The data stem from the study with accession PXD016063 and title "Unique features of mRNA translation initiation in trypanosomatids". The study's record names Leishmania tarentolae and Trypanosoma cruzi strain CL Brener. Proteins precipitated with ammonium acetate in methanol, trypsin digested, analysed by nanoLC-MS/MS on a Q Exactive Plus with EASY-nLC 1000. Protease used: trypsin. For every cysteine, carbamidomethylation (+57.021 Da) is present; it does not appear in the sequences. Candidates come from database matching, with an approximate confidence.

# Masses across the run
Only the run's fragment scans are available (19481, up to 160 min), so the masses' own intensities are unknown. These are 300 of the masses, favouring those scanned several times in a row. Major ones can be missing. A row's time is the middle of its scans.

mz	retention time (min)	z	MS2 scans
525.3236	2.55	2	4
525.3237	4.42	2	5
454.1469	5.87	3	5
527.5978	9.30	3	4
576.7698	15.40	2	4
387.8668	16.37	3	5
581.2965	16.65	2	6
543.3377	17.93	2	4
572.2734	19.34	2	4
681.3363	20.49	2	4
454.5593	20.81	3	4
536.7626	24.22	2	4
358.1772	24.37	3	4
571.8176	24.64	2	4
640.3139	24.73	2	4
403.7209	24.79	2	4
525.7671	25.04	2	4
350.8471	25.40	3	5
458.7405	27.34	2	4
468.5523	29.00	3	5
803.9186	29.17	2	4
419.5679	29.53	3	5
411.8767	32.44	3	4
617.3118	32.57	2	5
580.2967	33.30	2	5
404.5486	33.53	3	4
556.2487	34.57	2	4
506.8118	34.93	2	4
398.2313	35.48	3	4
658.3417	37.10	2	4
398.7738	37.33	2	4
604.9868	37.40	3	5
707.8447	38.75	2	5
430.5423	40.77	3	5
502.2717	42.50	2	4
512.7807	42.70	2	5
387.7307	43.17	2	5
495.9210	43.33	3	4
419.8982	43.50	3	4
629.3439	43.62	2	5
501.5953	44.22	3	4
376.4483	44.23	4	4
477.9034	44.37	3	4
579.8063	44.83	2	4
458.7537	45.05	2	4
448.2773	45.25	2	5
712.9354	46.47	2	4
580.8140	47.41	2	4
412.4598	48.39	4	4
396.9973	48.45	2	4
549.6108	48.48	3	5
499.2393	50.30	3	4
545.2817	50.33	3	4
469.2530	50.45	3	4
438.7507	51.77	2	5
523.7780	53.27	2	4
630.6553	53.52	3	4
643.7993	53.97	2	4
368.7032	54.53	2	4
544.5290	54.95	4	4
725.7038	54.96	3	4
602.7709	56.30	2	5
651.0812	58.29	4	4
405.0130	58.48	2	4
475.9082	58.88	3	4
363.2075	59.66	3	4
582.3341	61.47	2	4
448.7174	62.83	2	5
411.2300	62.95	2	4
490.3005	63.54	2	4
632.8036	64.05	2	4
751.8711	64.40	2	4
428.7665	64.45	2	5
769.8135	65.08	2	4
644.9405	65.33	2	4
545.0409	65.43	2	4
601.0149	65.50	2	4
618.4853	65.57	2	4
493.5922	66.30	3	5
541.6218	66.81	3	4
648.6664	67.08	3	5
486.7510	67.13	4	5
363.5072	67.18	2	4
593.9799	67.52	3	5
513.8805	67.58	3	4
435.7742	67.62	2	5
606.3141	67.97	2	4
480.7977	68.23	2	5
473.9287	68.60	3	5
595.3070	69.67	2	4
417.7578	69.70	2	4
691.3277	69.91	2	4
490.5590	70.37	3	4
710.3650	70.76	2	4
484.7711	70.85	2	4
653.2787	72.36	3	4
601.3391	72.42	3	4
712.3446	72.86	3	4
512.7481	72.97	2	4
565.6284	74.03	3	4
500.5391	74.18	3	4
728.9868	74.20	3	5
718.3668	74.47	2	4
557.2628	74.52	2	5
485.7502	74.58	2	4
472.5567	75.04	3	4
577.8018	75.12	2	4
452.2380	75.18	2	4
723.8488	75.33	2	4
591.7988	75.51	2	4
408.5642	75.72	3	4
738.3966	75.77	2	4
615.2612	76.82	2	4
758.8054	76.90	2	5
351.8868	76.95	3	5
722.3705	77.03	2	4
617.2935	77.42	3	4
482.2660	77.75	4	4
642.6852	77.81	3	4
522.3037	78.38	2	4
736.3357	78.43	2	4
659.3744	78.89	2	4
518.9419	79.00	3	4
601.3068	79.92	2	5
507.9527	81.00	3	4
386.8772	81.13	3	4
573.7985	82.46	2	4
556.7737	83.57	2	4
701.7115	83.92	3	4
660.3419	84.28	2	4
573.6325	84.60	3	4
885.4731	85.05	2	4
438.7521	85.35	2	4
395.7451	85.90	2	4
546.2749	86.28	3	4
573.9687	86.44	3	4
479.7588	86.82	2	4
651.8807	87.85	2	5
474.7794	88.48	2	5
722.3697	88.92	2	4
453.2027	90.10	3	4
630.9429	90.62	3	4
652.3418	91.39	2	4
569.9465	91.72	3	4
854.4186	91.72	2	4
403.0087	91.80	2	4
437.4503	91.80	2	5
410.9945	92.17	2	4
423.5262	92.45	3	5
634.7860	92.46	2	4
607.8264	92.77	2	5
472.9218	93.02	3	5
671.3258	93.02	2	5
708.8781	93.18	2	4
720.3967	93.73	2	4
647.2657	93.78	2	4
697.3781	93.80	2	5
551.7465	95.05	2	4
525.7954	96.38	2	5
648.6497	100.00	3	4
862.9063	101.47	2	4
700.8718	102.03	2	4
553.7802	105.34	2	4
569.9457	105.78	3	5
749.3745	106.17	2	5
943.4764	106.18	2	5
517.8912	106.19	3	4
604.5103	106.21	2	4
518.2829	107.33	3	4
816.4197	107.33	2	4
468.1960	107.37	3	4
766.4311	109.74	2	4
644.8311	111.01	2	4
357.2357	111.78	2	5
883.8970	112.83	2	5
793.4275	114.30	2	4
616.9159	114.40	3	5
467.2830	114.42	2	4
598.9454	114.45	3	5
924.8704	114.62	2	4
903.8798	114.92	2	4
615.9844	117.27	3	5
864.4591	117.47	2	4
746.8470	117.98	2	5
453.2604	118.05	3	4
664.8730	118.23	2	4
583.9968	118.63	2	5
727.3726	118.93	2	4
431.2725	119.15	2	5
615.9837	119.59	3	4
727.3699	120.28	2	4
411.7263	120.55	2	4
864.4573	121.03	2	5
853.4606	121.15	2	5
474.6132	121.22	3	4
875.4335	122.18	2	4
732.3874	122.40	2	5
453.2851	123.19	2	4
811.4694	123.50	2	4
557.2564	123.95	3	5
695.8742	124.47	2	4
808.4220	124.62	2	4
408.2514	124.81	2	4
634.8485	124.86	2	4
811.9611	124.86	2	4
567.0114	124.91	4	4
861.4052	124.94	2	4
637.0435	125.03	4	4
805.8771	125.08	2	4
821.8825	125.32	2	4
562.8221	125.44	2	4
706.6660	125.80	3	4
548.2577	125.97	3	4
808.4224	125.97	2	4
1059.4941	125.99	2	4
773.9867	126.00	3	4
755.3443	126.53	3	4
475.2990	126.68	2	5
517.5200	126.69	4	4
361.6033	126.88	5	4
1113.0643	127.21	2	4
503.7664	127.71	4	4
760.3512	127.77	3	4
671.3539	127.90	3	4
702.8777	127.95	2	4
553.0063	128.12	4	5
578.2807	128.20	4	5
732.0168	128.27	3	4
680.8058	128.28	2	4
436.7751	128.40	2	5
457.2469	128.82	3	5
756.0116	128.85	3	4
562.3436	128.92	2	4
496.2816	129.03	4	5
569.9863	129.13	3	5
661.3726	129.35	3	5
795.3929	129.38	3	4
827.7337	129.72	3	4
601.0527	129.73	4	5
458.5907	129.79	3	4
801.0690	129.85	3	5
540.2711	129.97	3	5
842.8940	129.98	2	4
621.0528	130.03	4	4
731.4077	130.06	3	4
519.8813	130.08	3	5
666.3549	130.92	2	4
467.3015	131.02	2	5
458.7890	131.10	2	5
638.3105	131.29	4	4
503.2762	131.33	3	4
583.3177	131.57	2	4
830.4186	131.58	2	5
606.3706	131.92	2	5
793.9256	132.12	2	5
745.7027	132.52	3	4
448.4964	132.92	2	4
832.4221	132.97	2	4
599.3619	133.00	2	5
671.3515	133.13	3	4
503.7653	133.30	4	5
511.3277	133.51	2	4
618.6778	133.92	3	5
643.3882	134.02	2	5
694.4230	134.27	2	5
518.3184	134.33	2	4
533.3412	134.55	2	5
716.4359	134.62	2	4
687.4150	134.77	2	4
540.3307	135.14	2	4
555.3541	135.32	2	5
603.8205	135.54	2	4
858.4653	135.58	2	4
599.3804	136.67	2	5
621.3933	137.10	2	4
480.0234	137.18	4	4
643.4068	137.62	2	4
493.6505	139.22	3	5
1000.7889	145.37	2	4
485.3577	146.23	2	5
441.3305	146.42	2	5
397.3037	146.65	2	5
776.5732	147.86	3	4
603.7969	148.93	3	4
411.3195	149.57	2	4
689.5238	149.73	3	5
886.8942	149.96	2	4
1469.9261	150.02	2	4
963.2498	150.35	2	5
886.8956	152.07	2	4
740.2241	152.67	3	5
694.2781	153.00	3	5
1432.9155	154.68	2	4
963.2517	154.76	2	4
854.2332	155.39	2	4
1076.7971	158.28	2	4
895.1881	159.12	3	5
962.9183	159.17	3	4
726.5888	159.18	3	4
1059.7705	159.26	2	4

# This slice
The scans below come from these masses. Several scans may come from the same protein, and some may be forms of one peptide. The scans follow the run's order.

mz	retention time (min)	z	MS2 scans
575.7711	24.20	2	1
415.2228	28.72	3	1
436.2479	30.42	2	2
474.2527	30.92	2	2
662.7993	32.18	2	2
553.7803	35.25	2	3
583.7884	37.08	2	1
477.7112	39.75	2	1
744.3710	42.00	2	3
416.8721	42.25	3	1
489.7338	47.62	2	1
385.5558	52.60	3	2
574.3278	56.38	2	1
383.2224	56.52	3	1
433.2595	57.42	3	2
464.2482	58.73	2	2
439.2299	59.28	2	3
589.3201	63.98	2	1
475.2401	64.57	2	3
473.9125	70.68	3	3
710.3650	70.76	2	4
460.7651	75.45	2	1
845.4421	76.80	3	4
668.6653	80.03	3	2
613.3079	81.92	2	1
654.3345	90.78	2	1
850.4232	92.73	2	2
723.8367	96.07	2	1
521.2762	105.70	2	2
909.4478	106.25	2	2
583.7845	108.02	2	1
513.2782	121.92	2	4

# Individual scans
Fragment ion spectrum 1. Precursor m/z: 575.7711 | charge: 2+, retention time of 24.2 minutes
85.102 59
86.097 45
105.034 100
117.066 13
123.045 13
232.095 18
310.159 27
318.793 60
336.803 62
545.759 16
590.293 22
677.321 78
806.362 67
Match: SGSIESGETQR (confidence 0.90)
From: G domain-containing protein (Tc00.1047053510509.20, Q4CVC1, Trypanosoma cruzi)
Matched peaks: 590.29 = y5 | 677.32 = y6 | 806.36 = y7 | 232.10 = b3 | 117.07 = a2 | 86.10 = imm L/I

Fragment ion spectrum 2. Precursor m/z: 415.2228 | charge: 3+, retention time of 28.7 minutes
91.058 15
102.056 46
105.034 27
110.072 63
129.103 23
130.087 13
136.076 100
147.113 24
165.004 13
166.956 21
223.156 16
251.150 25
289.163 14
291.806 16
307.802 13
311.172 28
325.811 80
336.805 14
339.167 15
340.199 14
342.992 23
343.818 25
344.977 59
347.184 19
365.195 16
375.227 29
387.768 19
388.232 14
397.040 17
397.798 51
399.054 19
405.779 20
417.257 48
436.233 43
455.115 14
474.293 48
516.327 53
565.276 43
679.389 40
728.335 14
Match: HLNAEYVNRK (confidence 0.99)
From: Uncharacterized protein (ECC02_005518, A0A7J6Y4Y3, Trypanosoma cruzi)
Matched peaks: 147.11 = y1 | 417.26 = y3 | 516.33 = y4 | 679.39 = y5 | 340.20 = y5(2+) | 251.15 = b2 | 365.20 = b3 | 436.23 = b4 | 565.28 = b5 | 728.34 = b6 | 129.10 = y1-18 | 130.09 = y1-17 | 347.18 = b3-18 | 223.16 = a2 | 102.06 = imm E | 110.07 = imm H | 136.08 = imm Y

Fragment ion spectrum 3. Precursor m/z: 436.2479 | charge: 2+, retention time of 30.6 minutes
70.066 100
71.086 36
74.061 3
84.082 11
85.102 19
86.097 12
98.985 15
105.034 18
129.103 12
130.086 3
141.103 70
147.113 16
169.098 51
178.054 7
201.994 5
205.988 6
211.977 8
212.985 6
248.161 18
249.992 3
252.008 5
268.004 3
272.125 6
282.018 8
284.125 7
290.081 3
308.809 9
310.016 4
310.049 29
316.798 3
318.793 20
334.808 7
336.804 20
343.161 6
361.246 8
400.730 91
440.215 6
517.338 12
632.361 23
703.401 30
Match: APAN(deam)GVITK (confidence 0.99)
From: dihydrolipoyllysine-residue succinyltransferase (Tc00.1047053506025.60, Q4D1R9, Trypanosoma cruzi)
Matched peaks: 147.11 = y1 | 248.16 = y2 | 361.25 = y3 | 517.34 = y5 | 632.36 = y6 | 703.40 = y7 | 400.73 = y8(2+) | 169.10 = b2 | 129.10 = y1-18 | 130.09 = y1-17 | 141.10 = a2 | 272.13 = N(deam)GV internal | 284.13 = PAN(deam) internal | 343.16 = AN(deam)GV internal | 440.22 = PAN(deam)GV internal | 70.07 = imm P | 74.06 = imm T | 84.08 = imm K-17 | 86.10 = imm L/I

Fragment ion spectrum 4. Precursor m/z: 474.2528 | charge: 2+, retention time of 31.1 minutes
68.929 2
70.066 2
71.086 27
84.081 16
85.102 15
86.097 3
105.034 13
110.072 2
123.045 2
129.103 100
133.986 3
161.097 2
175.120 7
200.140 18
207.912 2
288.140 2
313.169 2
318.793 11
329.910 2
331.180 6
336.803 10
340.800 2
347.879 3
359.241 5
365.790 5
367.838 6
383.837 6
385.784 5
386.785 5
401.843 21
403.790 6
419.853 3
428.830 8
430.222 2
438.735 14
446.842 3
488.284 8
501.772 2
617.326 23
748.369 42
Match: AKMEEALR (confidence 0.99)
From: Ribosomal proteins L36, putative (Tc00.1047053506977.49, Q4DBY4, Trypanosoma cruzi)
Matched peaks: 175.12 = y1 | 359.24 = y3 | 488.28 = y4 | 617.33 = y5 | 748.37 = y6 | 438.74 = y7(2+) | 200.14 = b2 | 331.18 = b3 | 430.22 = y7-17(2+) | 313.17 = b3-18 | 84.08 = imm K-17 | 86.10 = imm L/I

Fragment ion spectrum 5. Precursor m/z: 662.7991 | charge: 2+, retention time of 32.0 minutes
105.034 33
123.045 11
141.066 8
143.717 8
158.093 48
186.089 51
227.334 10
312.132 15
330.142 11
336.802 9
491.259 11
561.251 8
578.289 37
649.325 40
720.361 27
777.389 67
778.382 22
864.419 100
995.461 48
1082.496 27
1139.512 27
Match: NAGSMSGAASASASR (confidence 0.99)
From: Uncharacterized protein (ECC02_005518, A0A7J6Y4Y3, Trypanosoma cruzi)
Matched peaks: 491.26 = y5 | 578.29 = y6 | 649.33 = y7 | 720.36 = y8 | 777.39 = y9 | 864.42 = y10 | 995.46 = y11 | 1082.50 = y12 | 1139.51 = y13 | 186.09 = b2 | 330.14 = b4 | 561.25 = y13-18(2+) | 312.13 = b4-18 | 158.09 = a2

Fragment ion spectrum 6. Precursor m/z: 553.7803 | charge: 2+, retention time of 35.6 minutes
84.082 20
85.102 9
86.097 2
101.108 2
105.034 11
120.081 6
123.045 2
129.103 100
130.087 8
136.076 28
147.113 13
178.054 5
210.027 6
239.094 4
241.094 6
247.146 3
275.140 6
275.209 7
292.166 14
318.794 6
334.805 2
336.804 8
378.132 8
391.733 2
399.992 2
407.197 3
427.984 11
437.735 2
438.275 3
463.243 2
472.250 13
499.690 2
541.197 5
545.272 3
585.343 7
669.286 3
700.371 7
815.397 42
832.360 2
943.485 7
Match: YKDDFYKK (confidence 0.99)
From: dihydrolipoyllysine-residue succinyltransferase (Tc00.1047053506025.60, Q4D1R9, Trypanosoma cruzi)
Matched peaks: 147.11 = y1 | 275.21 = y2 | 438.28 = y3 | 585.34 = y4 | 700.37 = y5 | 815.40 = y6 | 943.49 = y7 | 472.25 = y7(2+) | 292.17 = b2 | 407.20 = b3 | 669.29 = b5 | 832.36 = b6 | 129.10 = y1-18 | 130.09 = y1-17 | 463.24 = y7-18(2+) | 275.14 = b2-17 | 545.27 = p-17(2+) | 378.13 = DDF internal | 541.20 = DDFY internal | 84.08 = imm K-17 | 101.11 = imm K | 120.08 = imm F | 136.08 = imm Y

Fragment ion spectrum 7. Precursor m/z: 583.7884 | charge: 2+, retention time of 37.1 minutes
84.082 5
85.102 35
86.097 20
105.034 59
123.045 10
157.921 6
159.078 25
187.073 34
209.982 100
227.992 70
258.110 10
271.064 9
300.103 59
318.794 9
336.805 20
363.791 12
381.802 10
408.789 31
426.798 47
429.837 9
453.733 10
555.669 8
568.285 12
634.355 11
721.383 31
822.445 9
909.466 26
Match: DAASTSSASTLR (confidence 0.90)
From: Uncharacterized protein (Tc00.1047053509895.20, Q4DCY2, Trypanosoma cruzi)
Matched peaks: 634.36 = y6 | 721.38 = y7 | 822.45 = y8 | 909.47 = y9 | 187.07 = b2 | 258.11 = b3 | 159.08 = a2 | 86.10 = imm L/I

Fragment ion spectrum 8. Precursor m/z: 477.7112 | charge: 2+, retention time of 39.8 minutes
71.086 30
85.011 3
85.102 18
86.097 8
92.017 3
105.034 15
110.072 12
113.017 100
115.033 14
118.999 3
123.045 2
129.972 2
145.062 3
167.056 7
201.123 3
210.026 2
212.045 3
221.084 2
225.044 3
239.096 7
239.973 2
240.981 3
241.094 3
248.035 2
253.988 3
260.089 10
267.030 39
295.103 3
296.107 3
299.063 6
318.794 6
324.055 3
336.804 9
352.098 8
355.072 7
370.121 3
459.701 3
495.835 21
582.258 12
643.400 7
Match: SGDIYEDR (confidence 0.90)
From: Uncharacterized protein (ECC02_005518, A0A7J6Y4Y3, Trypanosoma cruzi)
Matched peaks: 582.26 = y4 | 145.06 = b2 | 260.09 = b3 | 86.10 = imm L/I

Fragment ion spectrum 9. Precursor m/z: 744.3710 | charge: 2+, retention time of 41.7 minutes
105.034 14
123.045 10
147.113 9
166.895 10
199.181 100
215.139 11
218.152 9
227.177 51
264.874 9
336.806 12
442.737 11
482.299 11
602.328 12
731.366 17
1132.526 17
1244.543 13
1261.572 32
Match: LLEGDTQEQQQAK (confidence 0.99)
From: Uncharacterized protein (ECC02_005518, A0A7J6Y4Y3, Trypanosoma cruzi)
Matched peaks: 147.11 = y1 | 218.15 = y2 | 602.33 = y5 | 731.37 = y6 | 1132.53 = y10 | 1261.57 = y11 | 227.18 = b2 | 1244.54 = y11-17 | 199.18 = a2

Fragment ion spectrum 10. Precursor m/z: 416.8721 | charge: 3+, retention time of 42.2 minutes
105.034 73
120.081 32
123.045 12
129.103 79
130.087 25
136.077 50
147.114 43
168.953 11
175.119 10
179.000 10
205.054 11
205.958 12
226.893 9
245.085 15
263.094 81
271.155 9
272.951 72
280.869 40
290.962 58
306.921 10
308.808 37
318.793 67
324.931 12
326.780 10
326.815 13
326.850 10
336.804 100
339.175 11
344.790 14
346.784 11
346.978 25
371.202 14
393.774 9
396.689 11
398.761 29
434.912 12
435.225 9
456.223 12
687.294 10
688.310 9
Match: NRYKDDFYK (confidence 0.99)
From: dihydrolipoyllysine-residue succinyltransferase (Tc00.1047053506025.60, Q4D1R9, Trypanosoma cruzi)
Matched peaks: 147.11 = y1 | 687.29 = y5 | 271.16 = b2 | 136.08 = b2(2+) | 339.18 = b5(2+) | 396.69 = b6(2+) | 129.10 = y1-18 | 130.09 = y1-17 | 120.08 = imm F

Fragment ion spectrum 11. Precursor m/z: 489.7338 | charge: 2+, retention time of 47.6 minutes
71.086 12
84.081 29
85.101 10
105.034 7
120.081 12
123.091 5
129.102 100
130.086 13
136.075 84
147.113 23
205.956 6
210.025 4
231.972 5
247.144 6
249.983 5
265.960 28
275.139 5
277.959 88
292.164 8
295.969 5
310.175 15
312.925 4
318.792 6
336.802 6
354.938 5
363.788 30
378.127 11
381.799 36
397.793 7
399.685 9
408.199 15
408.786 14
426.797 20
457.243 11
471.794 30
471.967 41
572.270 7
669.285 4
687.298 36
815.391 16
Relative to scan 6, the neutral mass is about 128.09 Da lighter. Shared peaks include scan 6's b2, b5 and y1. Shifted by that mass: scan 6's y3 to 310.18 (y2 here), y4 to 457.24 (y3 here), y5 to 572.27 (y4 here), y6 to 687.30 (y5 here), y7 to 815.39 (y6 here).
Match: YKDDFYK (confidence 0.99)
From: dihydrolipoyllysine-residue succinyltransferase (Tc00.1047053506025.60, Q4D1R9, Trypanosoma cruzi)
Matched peaks: 147.11 = y1 | 310.18 = y2 | 457.24 = y3 | 572.27 = y4 | 687.30 = y5 | 815.39 = y6 | 408.20 = y6(2+) | 292.16 = b2 | 669.29 = b5 | 129.10 = y1-18 | 130.09 = y1-17 | 399.69 = y6-17(2+) | 275.14 = b2-17 | 378.13 = DDF internal | 84.08 = imm K-17 | 120.08 = imm F | 136.08 = imm Y

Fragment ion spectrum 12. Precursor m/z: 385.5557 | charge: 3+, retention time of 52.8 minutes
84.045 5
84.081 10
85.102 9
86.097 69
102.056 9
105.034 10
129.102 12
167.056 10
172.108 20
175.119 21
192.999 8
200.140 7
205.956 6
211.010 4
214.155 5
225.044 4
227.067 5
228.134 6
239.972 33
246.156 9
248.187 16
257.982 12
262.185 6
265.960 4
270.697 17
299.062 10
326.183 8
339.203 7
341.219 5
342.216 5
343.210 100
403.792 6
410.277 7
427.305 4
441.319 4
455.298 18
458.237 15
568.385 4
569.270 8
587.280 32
Match: VKNLIEDPAR (confidence 0.99)
From: dihydrolipoyllysine-residue succinyltransferase (Tc00.1047053506025.60, Q4D1R9, Trypanosoma cruzi)
Matched peaks: 175.12 = y1 | 246.16 = y2 | 343.21 = y3 | 172.11 = y3(2+) | 458.24 = y4 | 587.28 = y5 | 342.22 = b3 | 455.30 = b4 | 568.39 = b5 | 326.18 = y3-17 | 569.27 = y5-18 | 427.31 = a4 | 200.14 = NL-28 internal | 228.13 = NL internal | 341.22 = NLI internal | 84.05 = imm E-18 | 84.08 = imm K-17 | 86.10 = imm L/I | 102.06 = imm E

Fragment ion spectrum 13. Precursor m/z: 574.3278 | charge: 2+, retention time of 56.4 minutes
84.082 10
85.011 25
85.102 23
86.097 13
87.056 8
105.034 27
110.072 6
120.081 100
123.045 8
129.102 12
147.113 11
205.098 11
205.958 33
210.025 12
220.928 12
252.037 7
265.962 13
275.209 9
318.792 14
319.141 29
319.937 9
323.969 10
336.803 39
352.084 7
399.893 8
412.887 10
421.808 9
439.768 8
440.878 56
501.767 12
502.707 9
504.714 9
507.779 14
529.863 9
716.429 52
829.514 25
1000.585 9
Match: FGNINVVEKK (confidence 0.99)
From: Uncharacterized protein (ECC02_005518, A0A7J6Y4Y3, Trypanosoma cruzi)
Matched peaks: 147.11 = y1 | 275.21 = y2 | 716.43 = y6 | 829.51 = y7 | 1000.59 = y9 | 205.10 = b2 | 319.14 = b3 | 129.10 = y1-18 | 84.08 = imm K-17 | 86.10 = imm L/I | 87.06 = imm N | 120.08 = imm F

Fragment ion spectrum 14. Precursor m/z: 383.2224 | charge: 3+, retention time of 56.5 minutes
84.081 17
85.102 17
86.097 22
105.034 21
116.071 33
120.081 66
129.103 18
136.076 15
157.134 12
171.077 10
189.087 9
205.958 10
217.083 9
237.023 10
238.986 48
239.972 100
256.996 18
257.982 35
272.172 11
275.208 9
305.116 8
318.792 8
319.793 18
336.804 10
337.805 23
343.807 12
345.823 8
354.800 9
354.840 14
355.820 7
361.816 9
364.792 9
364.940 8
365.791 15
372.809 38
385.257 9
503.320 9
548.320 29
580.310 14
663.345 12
Match: FGNINVVEKK (confidence 0.60); something else (confidence 0.40)
From: Uncharacterized protein (ECC02_005518, A0A7J6Y4Y3, Trypanosoma cruzi), if the peptide is right
Matched peaks: 275.21 = y2 | 503.32 = y4 | 129.10 = y1-18 | 84.08 = imm K-17 | 86.10 = imm L/I | 120.08 = imm F

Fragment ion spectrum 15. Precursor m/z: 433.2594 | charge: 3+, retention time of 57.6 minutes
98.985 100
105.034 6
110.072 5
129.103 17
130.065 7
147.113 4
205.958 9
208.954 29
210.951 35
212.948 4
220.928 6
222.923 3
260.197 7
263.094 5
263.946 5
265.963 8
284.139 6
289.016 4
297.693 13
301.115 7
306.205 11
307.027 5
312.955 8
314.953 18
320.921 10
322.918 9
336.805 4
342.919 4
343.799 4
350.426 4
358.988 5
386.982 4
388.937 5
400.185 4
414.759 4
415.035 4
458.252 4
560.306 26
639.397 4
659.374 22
Match: KKPWVVGNEIK (confidence 0.99)
From: dihydrolipoyllysine-residue succinyltransferase (Tc00.1047053506025.60, Q4D1R9, Trypanosoma cruzi)
Matched peaks: 147.11 = y1 | 260.20 = y2 | 560.31 = y5 | 659.37 = y6 | 129.10 = b2(2+) | 639.40 = b5

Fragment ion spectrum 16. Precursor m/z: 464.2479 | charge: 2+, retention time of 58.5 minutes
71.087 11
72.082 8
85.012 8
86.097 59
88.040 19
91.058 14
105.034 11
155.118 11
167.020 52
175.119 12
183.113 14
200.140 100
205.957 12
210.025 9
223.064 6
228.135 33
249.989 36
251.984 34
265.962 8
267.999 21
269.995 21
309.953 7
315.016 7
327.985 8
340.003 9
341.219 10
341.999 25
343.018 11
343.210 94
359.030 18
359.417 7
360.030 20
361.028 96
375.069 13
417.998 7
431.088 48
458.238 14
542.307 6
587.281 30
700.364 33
Compared with scan 12, this peptide measures about 227.16 Da lighter. The peaks in common include scan 12's y1, y3, y4 and y5. Moved by the same mass: that scan's b4 to 228.14 (b2 here), b5 to 341.22 (b3 here).
Match: NLIEDPAR (confidence 0.99)
From: dihydrolipoyllysine-residue succinyltransferase (Tc00.1047053506025.60, Q4D1R9, Trypanosoma cruzi)
Matched peaks: 175.12 = y1 | 343.21 = y3 | 458.24 = y4 | 587.28 = y5 | 700.36 = y6 | 228.14 = b2 | 341.22 = b3 | 200.14 = a2 | 86.10 = imm L/I | 88.04 = imm D

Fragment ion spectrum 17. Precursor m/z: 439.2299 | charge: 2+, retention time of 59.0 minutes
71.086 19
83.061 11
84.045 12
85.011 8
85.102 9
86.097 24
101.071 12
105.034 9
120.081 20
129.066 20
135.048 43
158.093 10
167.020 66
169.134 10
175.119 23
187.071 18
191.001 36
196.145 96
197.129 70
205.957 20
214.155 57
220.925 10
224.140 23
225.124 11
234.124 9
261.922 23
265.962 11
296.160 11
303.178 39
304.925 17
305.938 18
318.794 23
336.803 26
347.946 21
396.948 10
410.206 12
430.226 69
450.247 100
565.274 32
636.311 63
Match: QIADFGAR (confidence 0.99)
From: dihydrolipoyllysine-residue succinyltransferase (Tc00.1047053506025.60, Q4D1R9, Trypanosoma cruzi)
Matched peaks: 175.12 = y1 | 303.18 = y3 | 450.25 = y4 | 565.27 = y5 | 636.31 = y6 | 158.09 = y1-17 | 224.14 = b2-18 | 225.12 = b2-17 | 296.16 = b3-17 | 410.21 = b4-18 | 101.07 = a1 | 214.16 = a2 | 430.23 = p-18(2+) | 129.07 = GA internal | 187.07 = AD internal | 84.05 = imm Q-17 | 86.10 = imm L/I | 120.08 = imm F

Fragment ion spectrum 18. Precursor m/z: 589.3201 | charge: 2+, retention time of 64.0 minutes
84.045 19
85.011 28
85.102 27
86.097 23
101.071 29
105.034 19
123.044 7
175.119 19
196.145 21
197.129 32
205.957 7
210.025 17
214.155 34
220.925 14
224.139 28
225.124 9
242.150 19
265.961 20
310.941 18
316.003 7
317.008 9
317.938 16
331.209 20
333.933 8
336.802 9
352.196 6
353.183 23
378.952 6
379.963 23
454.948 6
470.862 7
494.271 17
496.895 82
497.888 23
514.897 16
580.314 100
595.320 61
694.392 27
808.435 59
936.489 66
Match: QLQNVTYGVR (confidence 0.99)
From: Uncharacterized protein (C3747_80g50, A0A2V2WNS3, Trypanosoma cruzi)
Matched peaks: 175.12 = y1 | 331.21 = y3 | 494.27 = y4 | 595.32 = y5 | 694.39 = y6 | 808.44 = y7 | 936.49 = y8 | 242.15 = b2 | 224.14 = b2-18 | 225.12 = b2-17 | 352.20 = b3-18 | 353.18 = b3-17 | 101.07 = a1 | 214.16 = a2 | 580.31 = p-18(2+) | 84.05 = imm Q-17 | 86.10 = imm L/I

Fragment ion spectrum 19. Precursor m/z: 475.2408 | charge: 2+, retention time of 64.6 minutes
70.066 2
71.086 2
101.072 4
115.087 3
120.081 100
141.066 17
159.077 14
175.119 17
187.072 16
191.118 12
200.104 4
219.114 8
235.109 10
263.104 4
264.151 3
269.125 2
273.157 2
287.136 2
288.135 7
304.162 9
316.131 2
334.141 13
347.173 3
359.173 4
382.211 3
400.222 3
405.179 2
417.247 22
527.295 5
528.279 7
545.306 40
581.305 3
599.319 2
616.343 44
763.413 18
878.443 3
Match: ADFAQIER (confidence 0.99)
From: dihydrolipoyllysine-residue succinyltransferase (Tc00.1047053506025.60, Q4D1R9, Trypanosoma cruzi)
Matched peaks: 175.12 = y1 | 304.16 = y2 | 417.25 = y3 | 545.31 = y4 | 273.16 = y4(2+) | 616.34 = y5 | 763.41 = y6 | 382.21 = y6(2+) | 878.44 = y7 | 187.07 = b2 | 334.14 = b3 | 405.18 = b4 | 287.14 = y2-17 | 400.22 = y3-17 | 527.30 = y4-18 | 528.28 = y4-17 | 264.15 = y4-18(2+) | 599.32 = y5-17 | 316.13 = b3-18 | 159.08 = a2 | 191.12 = FA-28 internal | 200.10 = AQ internal | 219.11 = FA internal | 235.11 = DF-28 internal | 263.10 = DF internal | 347.17 = FAQ internal | 101.07 = imm Q | 120.08 = imm F

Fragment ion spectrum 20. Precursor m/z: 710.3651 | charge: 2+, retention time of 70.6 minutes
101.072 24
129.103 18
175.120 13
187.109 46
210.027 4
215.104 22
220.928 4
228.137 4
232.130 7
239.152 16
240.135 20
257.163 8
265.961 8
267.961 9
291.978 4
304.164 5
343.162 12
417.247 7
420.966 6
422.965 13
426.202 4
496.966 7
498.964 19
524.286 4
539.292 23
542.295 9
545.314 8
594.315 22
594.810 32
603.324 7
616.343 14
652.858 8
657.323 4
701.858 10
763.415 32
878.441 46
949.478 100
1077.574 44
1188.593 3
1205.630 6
Against scan 19, this peptide measures about 470.25 Da heavier. The peaks in common include that scan's y1, y2, y3, y4, y5, y6 and y7. Shifted by that mass: that scan's b2 to 657.32 (b6 here).
Match: DVQKADFAQIER (confidence 0.99)
From: dihydrolipoyllysine-residue succinyltransferase (Tc00.1047053506025.60, Q4D1R9, Trypanosoma cruzi)
Matched peaks: 175.12 = y1 | 304.16 = y2 | 417.25 = y3 | 545.31 = y4 | 616.34 = y5 | 763.42 = y6 | 878.44 = y7 | 949.48 = y8 | 1077.57 = y9 | 539.29 = y9(2+) | 1205.63 = y10 | 603.32 = y10(2+) | 652.86 = y11(2+) | 215.10 = b2 | 343.16 = b3 | 542.30 = b5 | 657.32 = b6 | 1188.59 = y10-17 | 594.32 = y10-18(2+) | 594.81 = y10-17(2+) | 524.29 = b5-18 | 187.11 = a2 | 701.86 = p-17(2+) | 228.14 = VQ internal | 257.16 = QK internal | 101.07 = imm Q

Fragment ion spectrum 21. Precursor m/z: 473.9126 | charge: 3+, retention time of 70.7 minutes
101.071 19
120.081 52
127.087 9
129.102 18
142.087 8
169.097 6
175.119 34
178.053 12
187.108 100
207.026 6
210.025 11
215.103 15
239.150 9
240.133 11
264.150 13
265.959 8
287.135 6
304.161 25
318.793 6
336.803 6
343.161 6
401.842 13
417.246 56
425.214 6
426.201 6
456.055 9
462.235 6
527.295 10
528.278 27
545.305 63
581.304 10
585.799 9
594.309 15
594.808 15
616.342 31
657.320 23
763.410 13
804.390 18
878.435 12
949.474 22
Same neutral mass as scan 20, in a different charge state and at about the same time. Shared peaks include that scan's y1, y2, y3, y4, y5, y6, y7 and y8.
Match: DVQKADFAQIER (confidence 0.99)
From: dihydrolipoyllysine-residue succinyltransferase (Tc00.1047053506025.60, Q4D1R9, Trypanosoma cruzi)
Matched peaks: 175.12 = y1 | 304.16 = y2 | 417.25 = y3 | 545.31 = y4 | 616.34 = y5 | 763.41 = y6 | 878.44 = y7 | 949.47 = y8 | 215.10 = b2 | 343.16 = b3 | 657.32 = b6 | 804.39 = b7 | 287.14 = y2-17 | 527.30 = y4-18 | 528.28 = y4-17 | 264.15 = y4-18(2+) | 594.31 = y10-18(2+) | 594.81 = y10-17(2+) | 187.11 = a2 | 462.24 = KADF internal | 101.07 = imm Q | 120.08 = imm F

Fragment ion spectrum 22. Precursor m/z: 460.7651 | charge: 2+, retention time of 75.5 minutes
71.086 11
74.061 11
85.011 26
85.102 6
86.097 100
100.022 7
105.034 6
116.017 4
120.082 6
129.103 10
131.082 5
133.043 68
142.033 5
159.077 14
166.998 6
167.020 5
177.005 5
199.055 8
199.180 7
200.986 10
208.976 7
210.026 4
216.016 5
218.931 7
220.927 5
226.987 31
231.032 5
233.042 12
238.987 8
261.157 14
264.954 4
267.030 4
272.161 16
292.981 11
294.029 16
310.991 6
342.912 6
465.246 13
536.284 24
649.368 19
Match: TGIIAGFNK (confidence 0.99)
From: Ribosomal proteins L36, putative (Tc00.1047053506977.49, Q4DBY4, Trypanosoma cruzi)
Matched peaks: 261.16 = y2 | 465.25 = y4 | 536.28 = y5 | 649.37 = y6 | 159.08 = b2 | 272.16 = b3 | 129.10 = y1-18 | 74.06 = a1 | 131.08 = a2 | 86.10 = imm L/I | 120.08 = imm F

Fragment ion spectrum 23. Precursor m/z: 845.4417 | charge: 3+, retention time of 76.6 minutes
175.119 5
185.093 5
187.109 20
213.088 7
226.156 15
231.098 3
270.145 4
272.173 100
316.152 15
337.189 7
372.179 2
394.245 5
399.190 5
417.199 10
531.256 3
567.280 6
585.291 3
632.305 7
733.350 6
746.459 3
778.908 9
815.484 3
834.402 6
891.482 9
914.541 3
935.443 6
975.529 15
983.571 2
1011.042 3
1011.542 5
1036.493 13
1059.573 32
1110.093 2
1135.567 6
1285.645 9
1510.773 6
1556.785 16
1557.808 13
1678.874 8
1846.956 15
Match: SVETPAPAPKPPQVVTTTTTGSDPR (confidence 0.99)
From: dihydrolipoyllysine-residue succinyltransferase (Tc00.1047053506025.60, Q4D1R9, Trypanosoma cruzi)
Matched peaks: 175.12 = y1 | 272.17 = y2 | 531.26 = y5 | 632.31 = y6 | 733.35 = y7 | 834.40 = y8 | 935.44 = y9 | 1036.49 = y10 | 1135.57 = y11 | 1556.79 = y15 | 778.91 = y15(2+) | 891.48 = y17(2+) | 975.53 = y19(2+) | 1011.04 = y20(2+) | 1059.57 = y21(2+) | 1110.09 = y22(2+) | 187.11 = b2 | 316.15 = b3 | 417.20 = b4 | 585.29 = b6 | 399.19 = b4-18 | 567.28 = b6-18 | 185.09 = DP-28 internal | 213.09 = DP internal | 226.16 = PK internal | 231.10 = ET internal | 270.15 = TPA internal | 337.19 = PAPA internal | 394.25 = PAPK internal | 1011.54 = y20(2+) isotope

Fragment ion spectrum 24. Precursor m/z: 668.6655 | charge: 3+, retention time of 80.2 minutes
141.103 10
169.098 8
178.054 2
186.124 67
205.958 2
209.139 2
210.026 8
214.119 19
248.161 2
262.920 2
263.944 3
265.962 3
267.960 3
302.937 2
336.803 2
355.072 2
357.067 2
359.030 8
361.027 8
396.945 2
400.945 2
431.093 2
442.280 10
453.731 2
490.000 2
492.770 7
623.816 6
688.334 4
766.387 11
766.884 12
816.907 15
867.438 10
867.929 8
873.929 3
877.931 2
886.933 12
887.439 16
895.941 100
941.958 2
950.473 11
Match: NVGTTGVEFDREQEPIGR (confidence 0.99)
From: Uncharacterized protein (C3747_80g50, A0A2V2WNS3, Trypanosoma cruzi)
Matched peaks: 442.28 = y4 | 492.77 = y8(2+) | 623.82 = y10(2+) | 688.33 = y11(2+) | 766.39 = y13(2+) | 816.91 = y14(2+) | 867.44 = y15(2+) | 895.94 = y16(2+) | 214.12 = b2 | 886.93 = b16(2+) | 887.44 = b9-18 | 877.93 = b16-18(2+) | 186.12 = a2 | 766.88 = y13(2+) isotope

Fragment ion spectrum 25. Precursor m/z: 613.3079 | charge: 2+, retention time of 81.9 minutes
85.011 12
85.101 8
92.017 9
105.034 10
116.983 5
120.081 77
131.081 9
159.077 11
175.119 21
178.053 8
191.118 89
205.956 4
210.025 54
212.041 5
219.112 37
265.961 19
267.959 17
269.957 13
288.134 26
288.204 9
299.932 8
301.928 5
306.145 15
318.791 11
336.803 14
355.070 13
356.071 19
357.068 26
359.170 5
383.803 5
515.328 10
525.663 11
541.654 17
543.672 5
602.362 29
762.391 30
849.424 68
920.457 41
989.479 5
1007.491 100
Match: AFSASCSNLLR (confidence 0.99)
From: Uncharacterized protein (ECC02_005518, A0A7J6Y4Y3, Trypanosoma cruzi)
Matched peaks: 175.12 = y1 | 288.20 = y2 | 515.33 = y4 | 602.36 = y5 | 762.39 = y6 | 849.42 = y7 | 920.46 = y8 | 1007.49 = y9 | 219.11 = b2 | 306.15 = b3 | 989.48 = y9-18 | 288.13 = b3-18 | 359.17 = b4-18 | 191.12 = a2 | 131.08 = SA-28 internal | 159.08 = SA internal | 120.08 = imm F

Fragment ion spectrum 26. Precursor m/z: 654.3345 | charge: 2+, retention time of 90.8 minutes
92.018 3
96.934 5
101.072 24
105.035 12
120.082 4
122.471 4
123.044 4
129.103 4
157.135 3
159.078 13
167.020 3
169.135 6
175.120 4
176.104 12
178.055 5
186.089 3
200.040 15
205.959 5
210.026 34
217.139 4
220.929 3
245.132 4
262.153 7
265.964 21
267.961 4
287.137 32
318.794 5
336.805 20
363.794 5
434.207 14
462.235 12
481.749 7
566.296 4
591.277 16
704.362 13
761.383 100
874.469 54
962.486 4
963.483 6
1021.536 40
Match: TGQFLGLEAESR (confidence 0.99)
From: Treble clef zinc finger domain-containing protein (Tc00.1047053511277.483, Q4E5E6, Trypanosoma cruzi)
Matched peaks: 175.12 = y1 | 262.15 = y2 | 462.24 = y4 | 591.28 = y5 | 704.36 = y6 | 761.38 = y7 | 874.47 = y8 | 1021.54 = y9 | 159.08 = b2 | 287.14 = b3 | 434.21 = b4 | 566.30 = y10-18(2+) | 186.09 = GQ internal | 101.07 = imm Q | 120.08 = imm F

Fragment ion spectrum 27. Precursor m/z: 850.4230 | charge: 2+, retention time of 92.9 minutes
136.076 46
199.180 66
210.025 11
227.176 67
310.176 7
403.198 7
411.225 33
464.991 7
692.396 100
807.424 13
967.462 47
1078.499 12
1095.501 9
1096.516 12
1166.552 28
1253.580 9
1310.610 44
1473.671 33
Match: ILYGSAQCDPALTYK (confidence 0.99)
From: Uncharacterized protein (ECC02_005518, A0A7J6Y4Y3, Trypanosoma cruzi)
Matched peaks: 310.18 = y2 | 411.23 = y3 | 692.40 = y6 | 807.42 = y7 | 967.46 = y8 | 1095.50 = y9 | 1166.55 = y10 | 1253.58 = y11 | 1310.61 = y12 | 1473.67 = y13 | 227.18 = b2 | 1078.50 = y9-17 | 199.18 = a2 | 136.08 = imm Y

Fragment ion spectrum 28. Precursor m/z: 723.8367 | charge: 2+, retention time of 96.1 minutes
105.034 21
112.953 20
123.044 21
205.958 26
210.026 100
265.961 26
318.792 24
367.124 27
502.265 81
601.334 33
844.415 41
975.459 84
Match: SPTWMNEVPETR (confidence 0.90)
From: Uncharacterized protein (ECC02_005518, A0A7J6Y4Y3, Trypanosoma cruzi)
Matched peaks: 502.27 = y4 | 601.33 = y5 | 844.42 = y7 | 975.46 = y8

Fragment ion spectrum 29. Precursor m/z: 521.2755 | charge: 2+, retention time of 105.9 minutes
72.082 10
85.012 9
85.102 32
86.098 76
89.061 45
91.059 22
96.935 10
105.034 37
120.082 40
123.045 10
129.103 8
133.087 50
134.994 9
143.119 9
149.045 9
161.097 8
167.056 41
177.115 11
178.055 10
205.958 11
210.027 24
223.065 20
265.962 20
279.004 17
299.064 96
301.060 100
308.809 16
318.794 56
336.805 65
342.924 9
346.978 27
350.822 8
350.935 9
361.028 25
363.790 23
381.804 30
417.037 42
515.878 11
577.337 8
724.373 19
Match: LGFM(ox)SPFVK (confidence 0.90)
From: dihydrolipoyllysine-residue succinyltransferase (Tc00.1047053506025.60, Q4D1R9, Trypanosoma cruzi)
Matched peaks: 577.34 = y5 | 724.37 = y6 | 129.10 = y1-18 | 143.12 = a2 | 72.08 = imm V | 86.10 = imm L/I | 120.08 = imm F

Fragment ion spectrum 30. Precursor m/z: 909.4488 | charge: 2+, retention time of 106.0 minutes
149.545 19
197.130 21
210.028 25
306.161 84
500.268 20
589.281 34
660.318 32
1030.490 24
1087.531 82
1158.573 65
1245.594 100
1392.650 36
Match: AGTPVFSAGGAEIAPADMR (confidence 0.90)
From: Uncharacterized protein (C3747_80g50, A0A2V2WNS3, Trypanosoma cruzi)
Matched peaks: 306.16 = y2 | 589.28 = y5 | 660.32 = y6 | 1030.49 = y10 | 1087.53 = y11 | 1245.59 = y13 | 1392.65 = y14 | 1158.57 = b13 | 197.13 = PV internal

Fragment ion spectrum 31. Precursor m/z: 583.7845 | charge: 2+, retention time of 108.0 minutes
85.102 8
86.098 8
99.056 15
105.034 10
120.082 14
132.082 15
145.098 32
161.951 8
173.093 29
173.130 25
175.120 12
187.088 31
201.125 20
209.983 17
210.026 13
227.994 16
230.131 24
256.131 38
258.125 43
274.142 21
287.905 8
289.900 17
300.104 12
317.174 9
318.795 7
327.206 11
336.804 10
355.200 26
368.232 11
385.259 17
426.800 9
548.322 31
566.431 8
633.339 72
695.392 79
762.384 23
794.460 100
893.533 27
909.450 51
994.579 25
Match: AWFEPYTPR (confidence 0.99)
From: Uncharacterized protein (C3747_80g50, A0A2V2WNS3, Trypanosoma cruzi)
Matched peaks: 175.12 = y1 | 633.34 = y5 | 317.17 = y5(2+) | 762.38 = y6 | 909.45 = y7 | 258.13 = b2 | 230.13 = a2 | 120.08 = imm F
Probable second peptide in the scan: TATVVFYPLR (2+), giving 173.09 = b2 | 274.14 = b3 | 385.26 = y3 | 548.32 = y4 | 695.39 = y5 | 794.46 = y6 | 893.53 = y7 | 994.58 = y8

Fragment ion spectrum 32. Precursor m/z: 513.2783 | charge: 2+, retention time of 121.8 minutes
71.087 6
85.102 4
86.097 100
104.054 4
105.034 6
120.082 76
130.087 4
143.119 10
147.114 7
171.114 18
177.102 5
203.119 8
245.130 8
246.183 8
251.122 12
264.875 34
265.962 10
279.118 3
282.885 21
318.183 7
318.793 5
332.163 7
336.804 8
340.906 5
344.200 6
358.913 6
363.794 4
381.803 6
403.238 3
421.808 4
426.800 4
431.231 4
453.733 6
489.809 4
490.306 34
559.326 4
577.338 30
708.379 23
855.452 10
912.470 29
Match: LGFMSPFVK (confidence 0.99)
From: dihydrolipoyllysine-residue succinyltransferase (Tc00.1047053506025.60, Q4D1R9, Trypanosoma cruzi)
Matched peaks: 147.11 = y1 | 246.18 = y2 | 490.31 = y4 | 577.34 = y5 | 708.38 = y6 | 855.45 = y7 | 912.47 = y8 | 171.11 = b2 | 318.18 = b3 | 130.09 = y1-17 | 559.33 = y5-18 | 143.12 = a2 | 245.13 = PF internal | 251.12 = FM-28 internal | 279.12 = FM internal | 332.16 = SPF internal | 344.20 = PFV internal | 431.23 = SPFV internal | 86.10 = imm L/I | 104.05 = imm M | 120.08 = imm F

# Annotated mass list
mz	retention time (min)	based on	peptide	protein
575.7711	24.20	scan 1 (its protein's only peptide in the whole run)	SGSIESGETQR	G domain-containing protein (Q4CVC1) (rests on one peptide)
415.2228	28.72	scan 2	HLNAEYVNRK	Uncharacterized protein (A0A7J6Y4Y3)
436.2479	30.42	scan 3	APAN(deam)GVITK	dihydrolipoyllysine-residue succinyltransferase (Q4D1R9)
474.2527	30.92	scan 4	AKMEEALR	Ribosomal proteins L36, putative (Q4DBY4)
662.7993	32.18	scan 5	NAGSMSGAASASASR	Uncharacterized protein (A0A7J6Y4Y3)
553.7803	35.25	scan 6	YKDDFYKK	dihydrolipoyllysine-residue succinyltransferase (Q4D1R9)
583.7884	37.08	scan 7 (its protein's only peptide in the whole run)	DAASTSSASTLR	Uncharacterized protein (Q4DCY2) (rests on one peptide)
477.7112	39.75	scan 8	SGDIYEDR	Uncharacterized protein (A0A7J6Y4Y3)
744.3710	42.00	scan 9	LLEGDTQEQQQAK	Uncharacterized protein (A0A7J6Y4Y3)
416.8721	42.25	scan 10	NRYKDDFYK	dihydrolipoyllysine-residue succinyltransferase (Q4D1R9)
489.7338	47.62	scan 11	YKDDFYK	dihydrolipoyllysine-residue succinyltransferase (Q4D1R9)
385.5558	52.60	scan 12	VKNLIEDPAR	dihydrolipoyllysine-residue succinyltransferase (Q4D1R9)
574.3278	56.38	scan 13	FGNINVVEKK	Uncharacterized protein (A0A7J6Y4Y3)
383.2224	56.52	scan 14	FGNINVVEKK (uncertain)	Uncharacterized protein (A0A7J6Y4Y3), if the peptide is right
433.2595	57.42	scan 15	KKPWVVGNEIK	dihydrolipoyllysine-residue succinyltransferase (Q4D1R9)
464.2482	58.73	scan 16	NLIEDPAR	dihydrolipoyllysine-residue succinyltransferase (Q4D1R9)
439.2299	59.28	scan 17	QIADFGAR	dihydrolipoyllysine-residue succinyltransferase (Q4D1R9)
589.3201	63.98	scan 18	QLQNVTYGVR	Uncharacterized protein (A0A2V2WNS3)
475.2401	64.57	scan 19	ADFAQIER	dihydrolipoyllysine-residue succinyltransferase (Q4D1R9)
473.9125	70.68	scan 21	DVQKADFAQIER	dihydrolipoyllysine-residue succinyltransferase (Q4D1R9)
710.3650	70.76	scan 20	DVQKADFAQIER	dihydrolipoyllysine-residue succinyltransferase (Q4D1R9)
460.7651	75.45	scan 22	TGIIAGFNK	Ribosomal proteins L36, putative (Q4DBY4)
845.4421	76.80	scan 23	SVETPAPAPKPPQVVTTTTTGSDPR	dihydrolipoyllysine-residue succinyltransferase (Q4D1R9)
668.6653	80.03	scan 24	NVGTTGVEFDREQEPIGR	Uncharacterized protein (A0A2V2WNS3)
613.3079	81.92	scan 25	AFSASCSNLLR	Uncharacterized protein (A0A7J6Y4Y3)
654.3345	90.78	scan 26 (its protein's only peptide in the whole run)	TGQFLGLEAESR	Treble clef zinc finger domain-containing protein (Q4E5E6) (rests on one peptide)
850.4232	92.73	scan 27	ILYGSAQCDPALTYK	Uncharacterized protein (A0A7J6Y4Y3)
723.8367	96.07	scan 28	SPTWMNEVPETR	Uncharacterized protein (A0A7J6Y4Y3)
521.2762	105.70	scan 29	LGFM(ox)SPFVK	dihydrolipoyllysine-residue succinyltransferase (Q4D1R9)
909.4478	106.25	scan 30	AGTPVFSAGGAEIAPADMR	Uncharacterized protein (A0A2V2WNS3)
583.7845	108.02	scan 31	AWFEPYTPR	Uncharacterized protein (A0A2V2WNS3)
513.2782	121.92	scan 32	LGFMSPFVK	dihydrolipoyllysine-residue succinyltransferase (Q4D1R9)

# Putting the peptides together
- Scans 2, 5, 8, 9, 13, 25, 27 and 28: 8 peptides of Uncharacterized protein (ECC02_005518, A0A7J6Y4Y3, Trypanosoma cruzi). These scans cover residues 61-84, 146-160, 341-350, 480-487, 495-506, 526-535 and 567-581 of its 581 residues. Scan 14 may belong here too.
- Scans 3, 6, 10, 11, 12, 15, 16, 17, 19, 20, 21, 23, 29 and 32: 12 peptides of dihydrolipoyllysine-residue succinyltransferase (Tc00.1047053506025.60, Q4D1R9, Trypanosoma cruzi). These scans cover residues 73-81, 149-173, 216-225, 230-238, 284-303, 351-361 and 389-398 of its 404 residues.
- Scans 4 and 22: 2 peptides of Ribosomal proteins L36, putative (Tc00.1047053506977.49, Q4DBY4, Trypanosoma cruzi). These scans cover residues 33-41 and 116-123 of its 129 residues.
- Scans 18, 24, 30 and 31: 4 peptides of Uncharacterized protein (C3747_80g50, A0A2V2WNS3, Trypanosoma cruzi). These scans cover residues 61-69, 289-307, 473-490 and 530-539 of its 539 residues.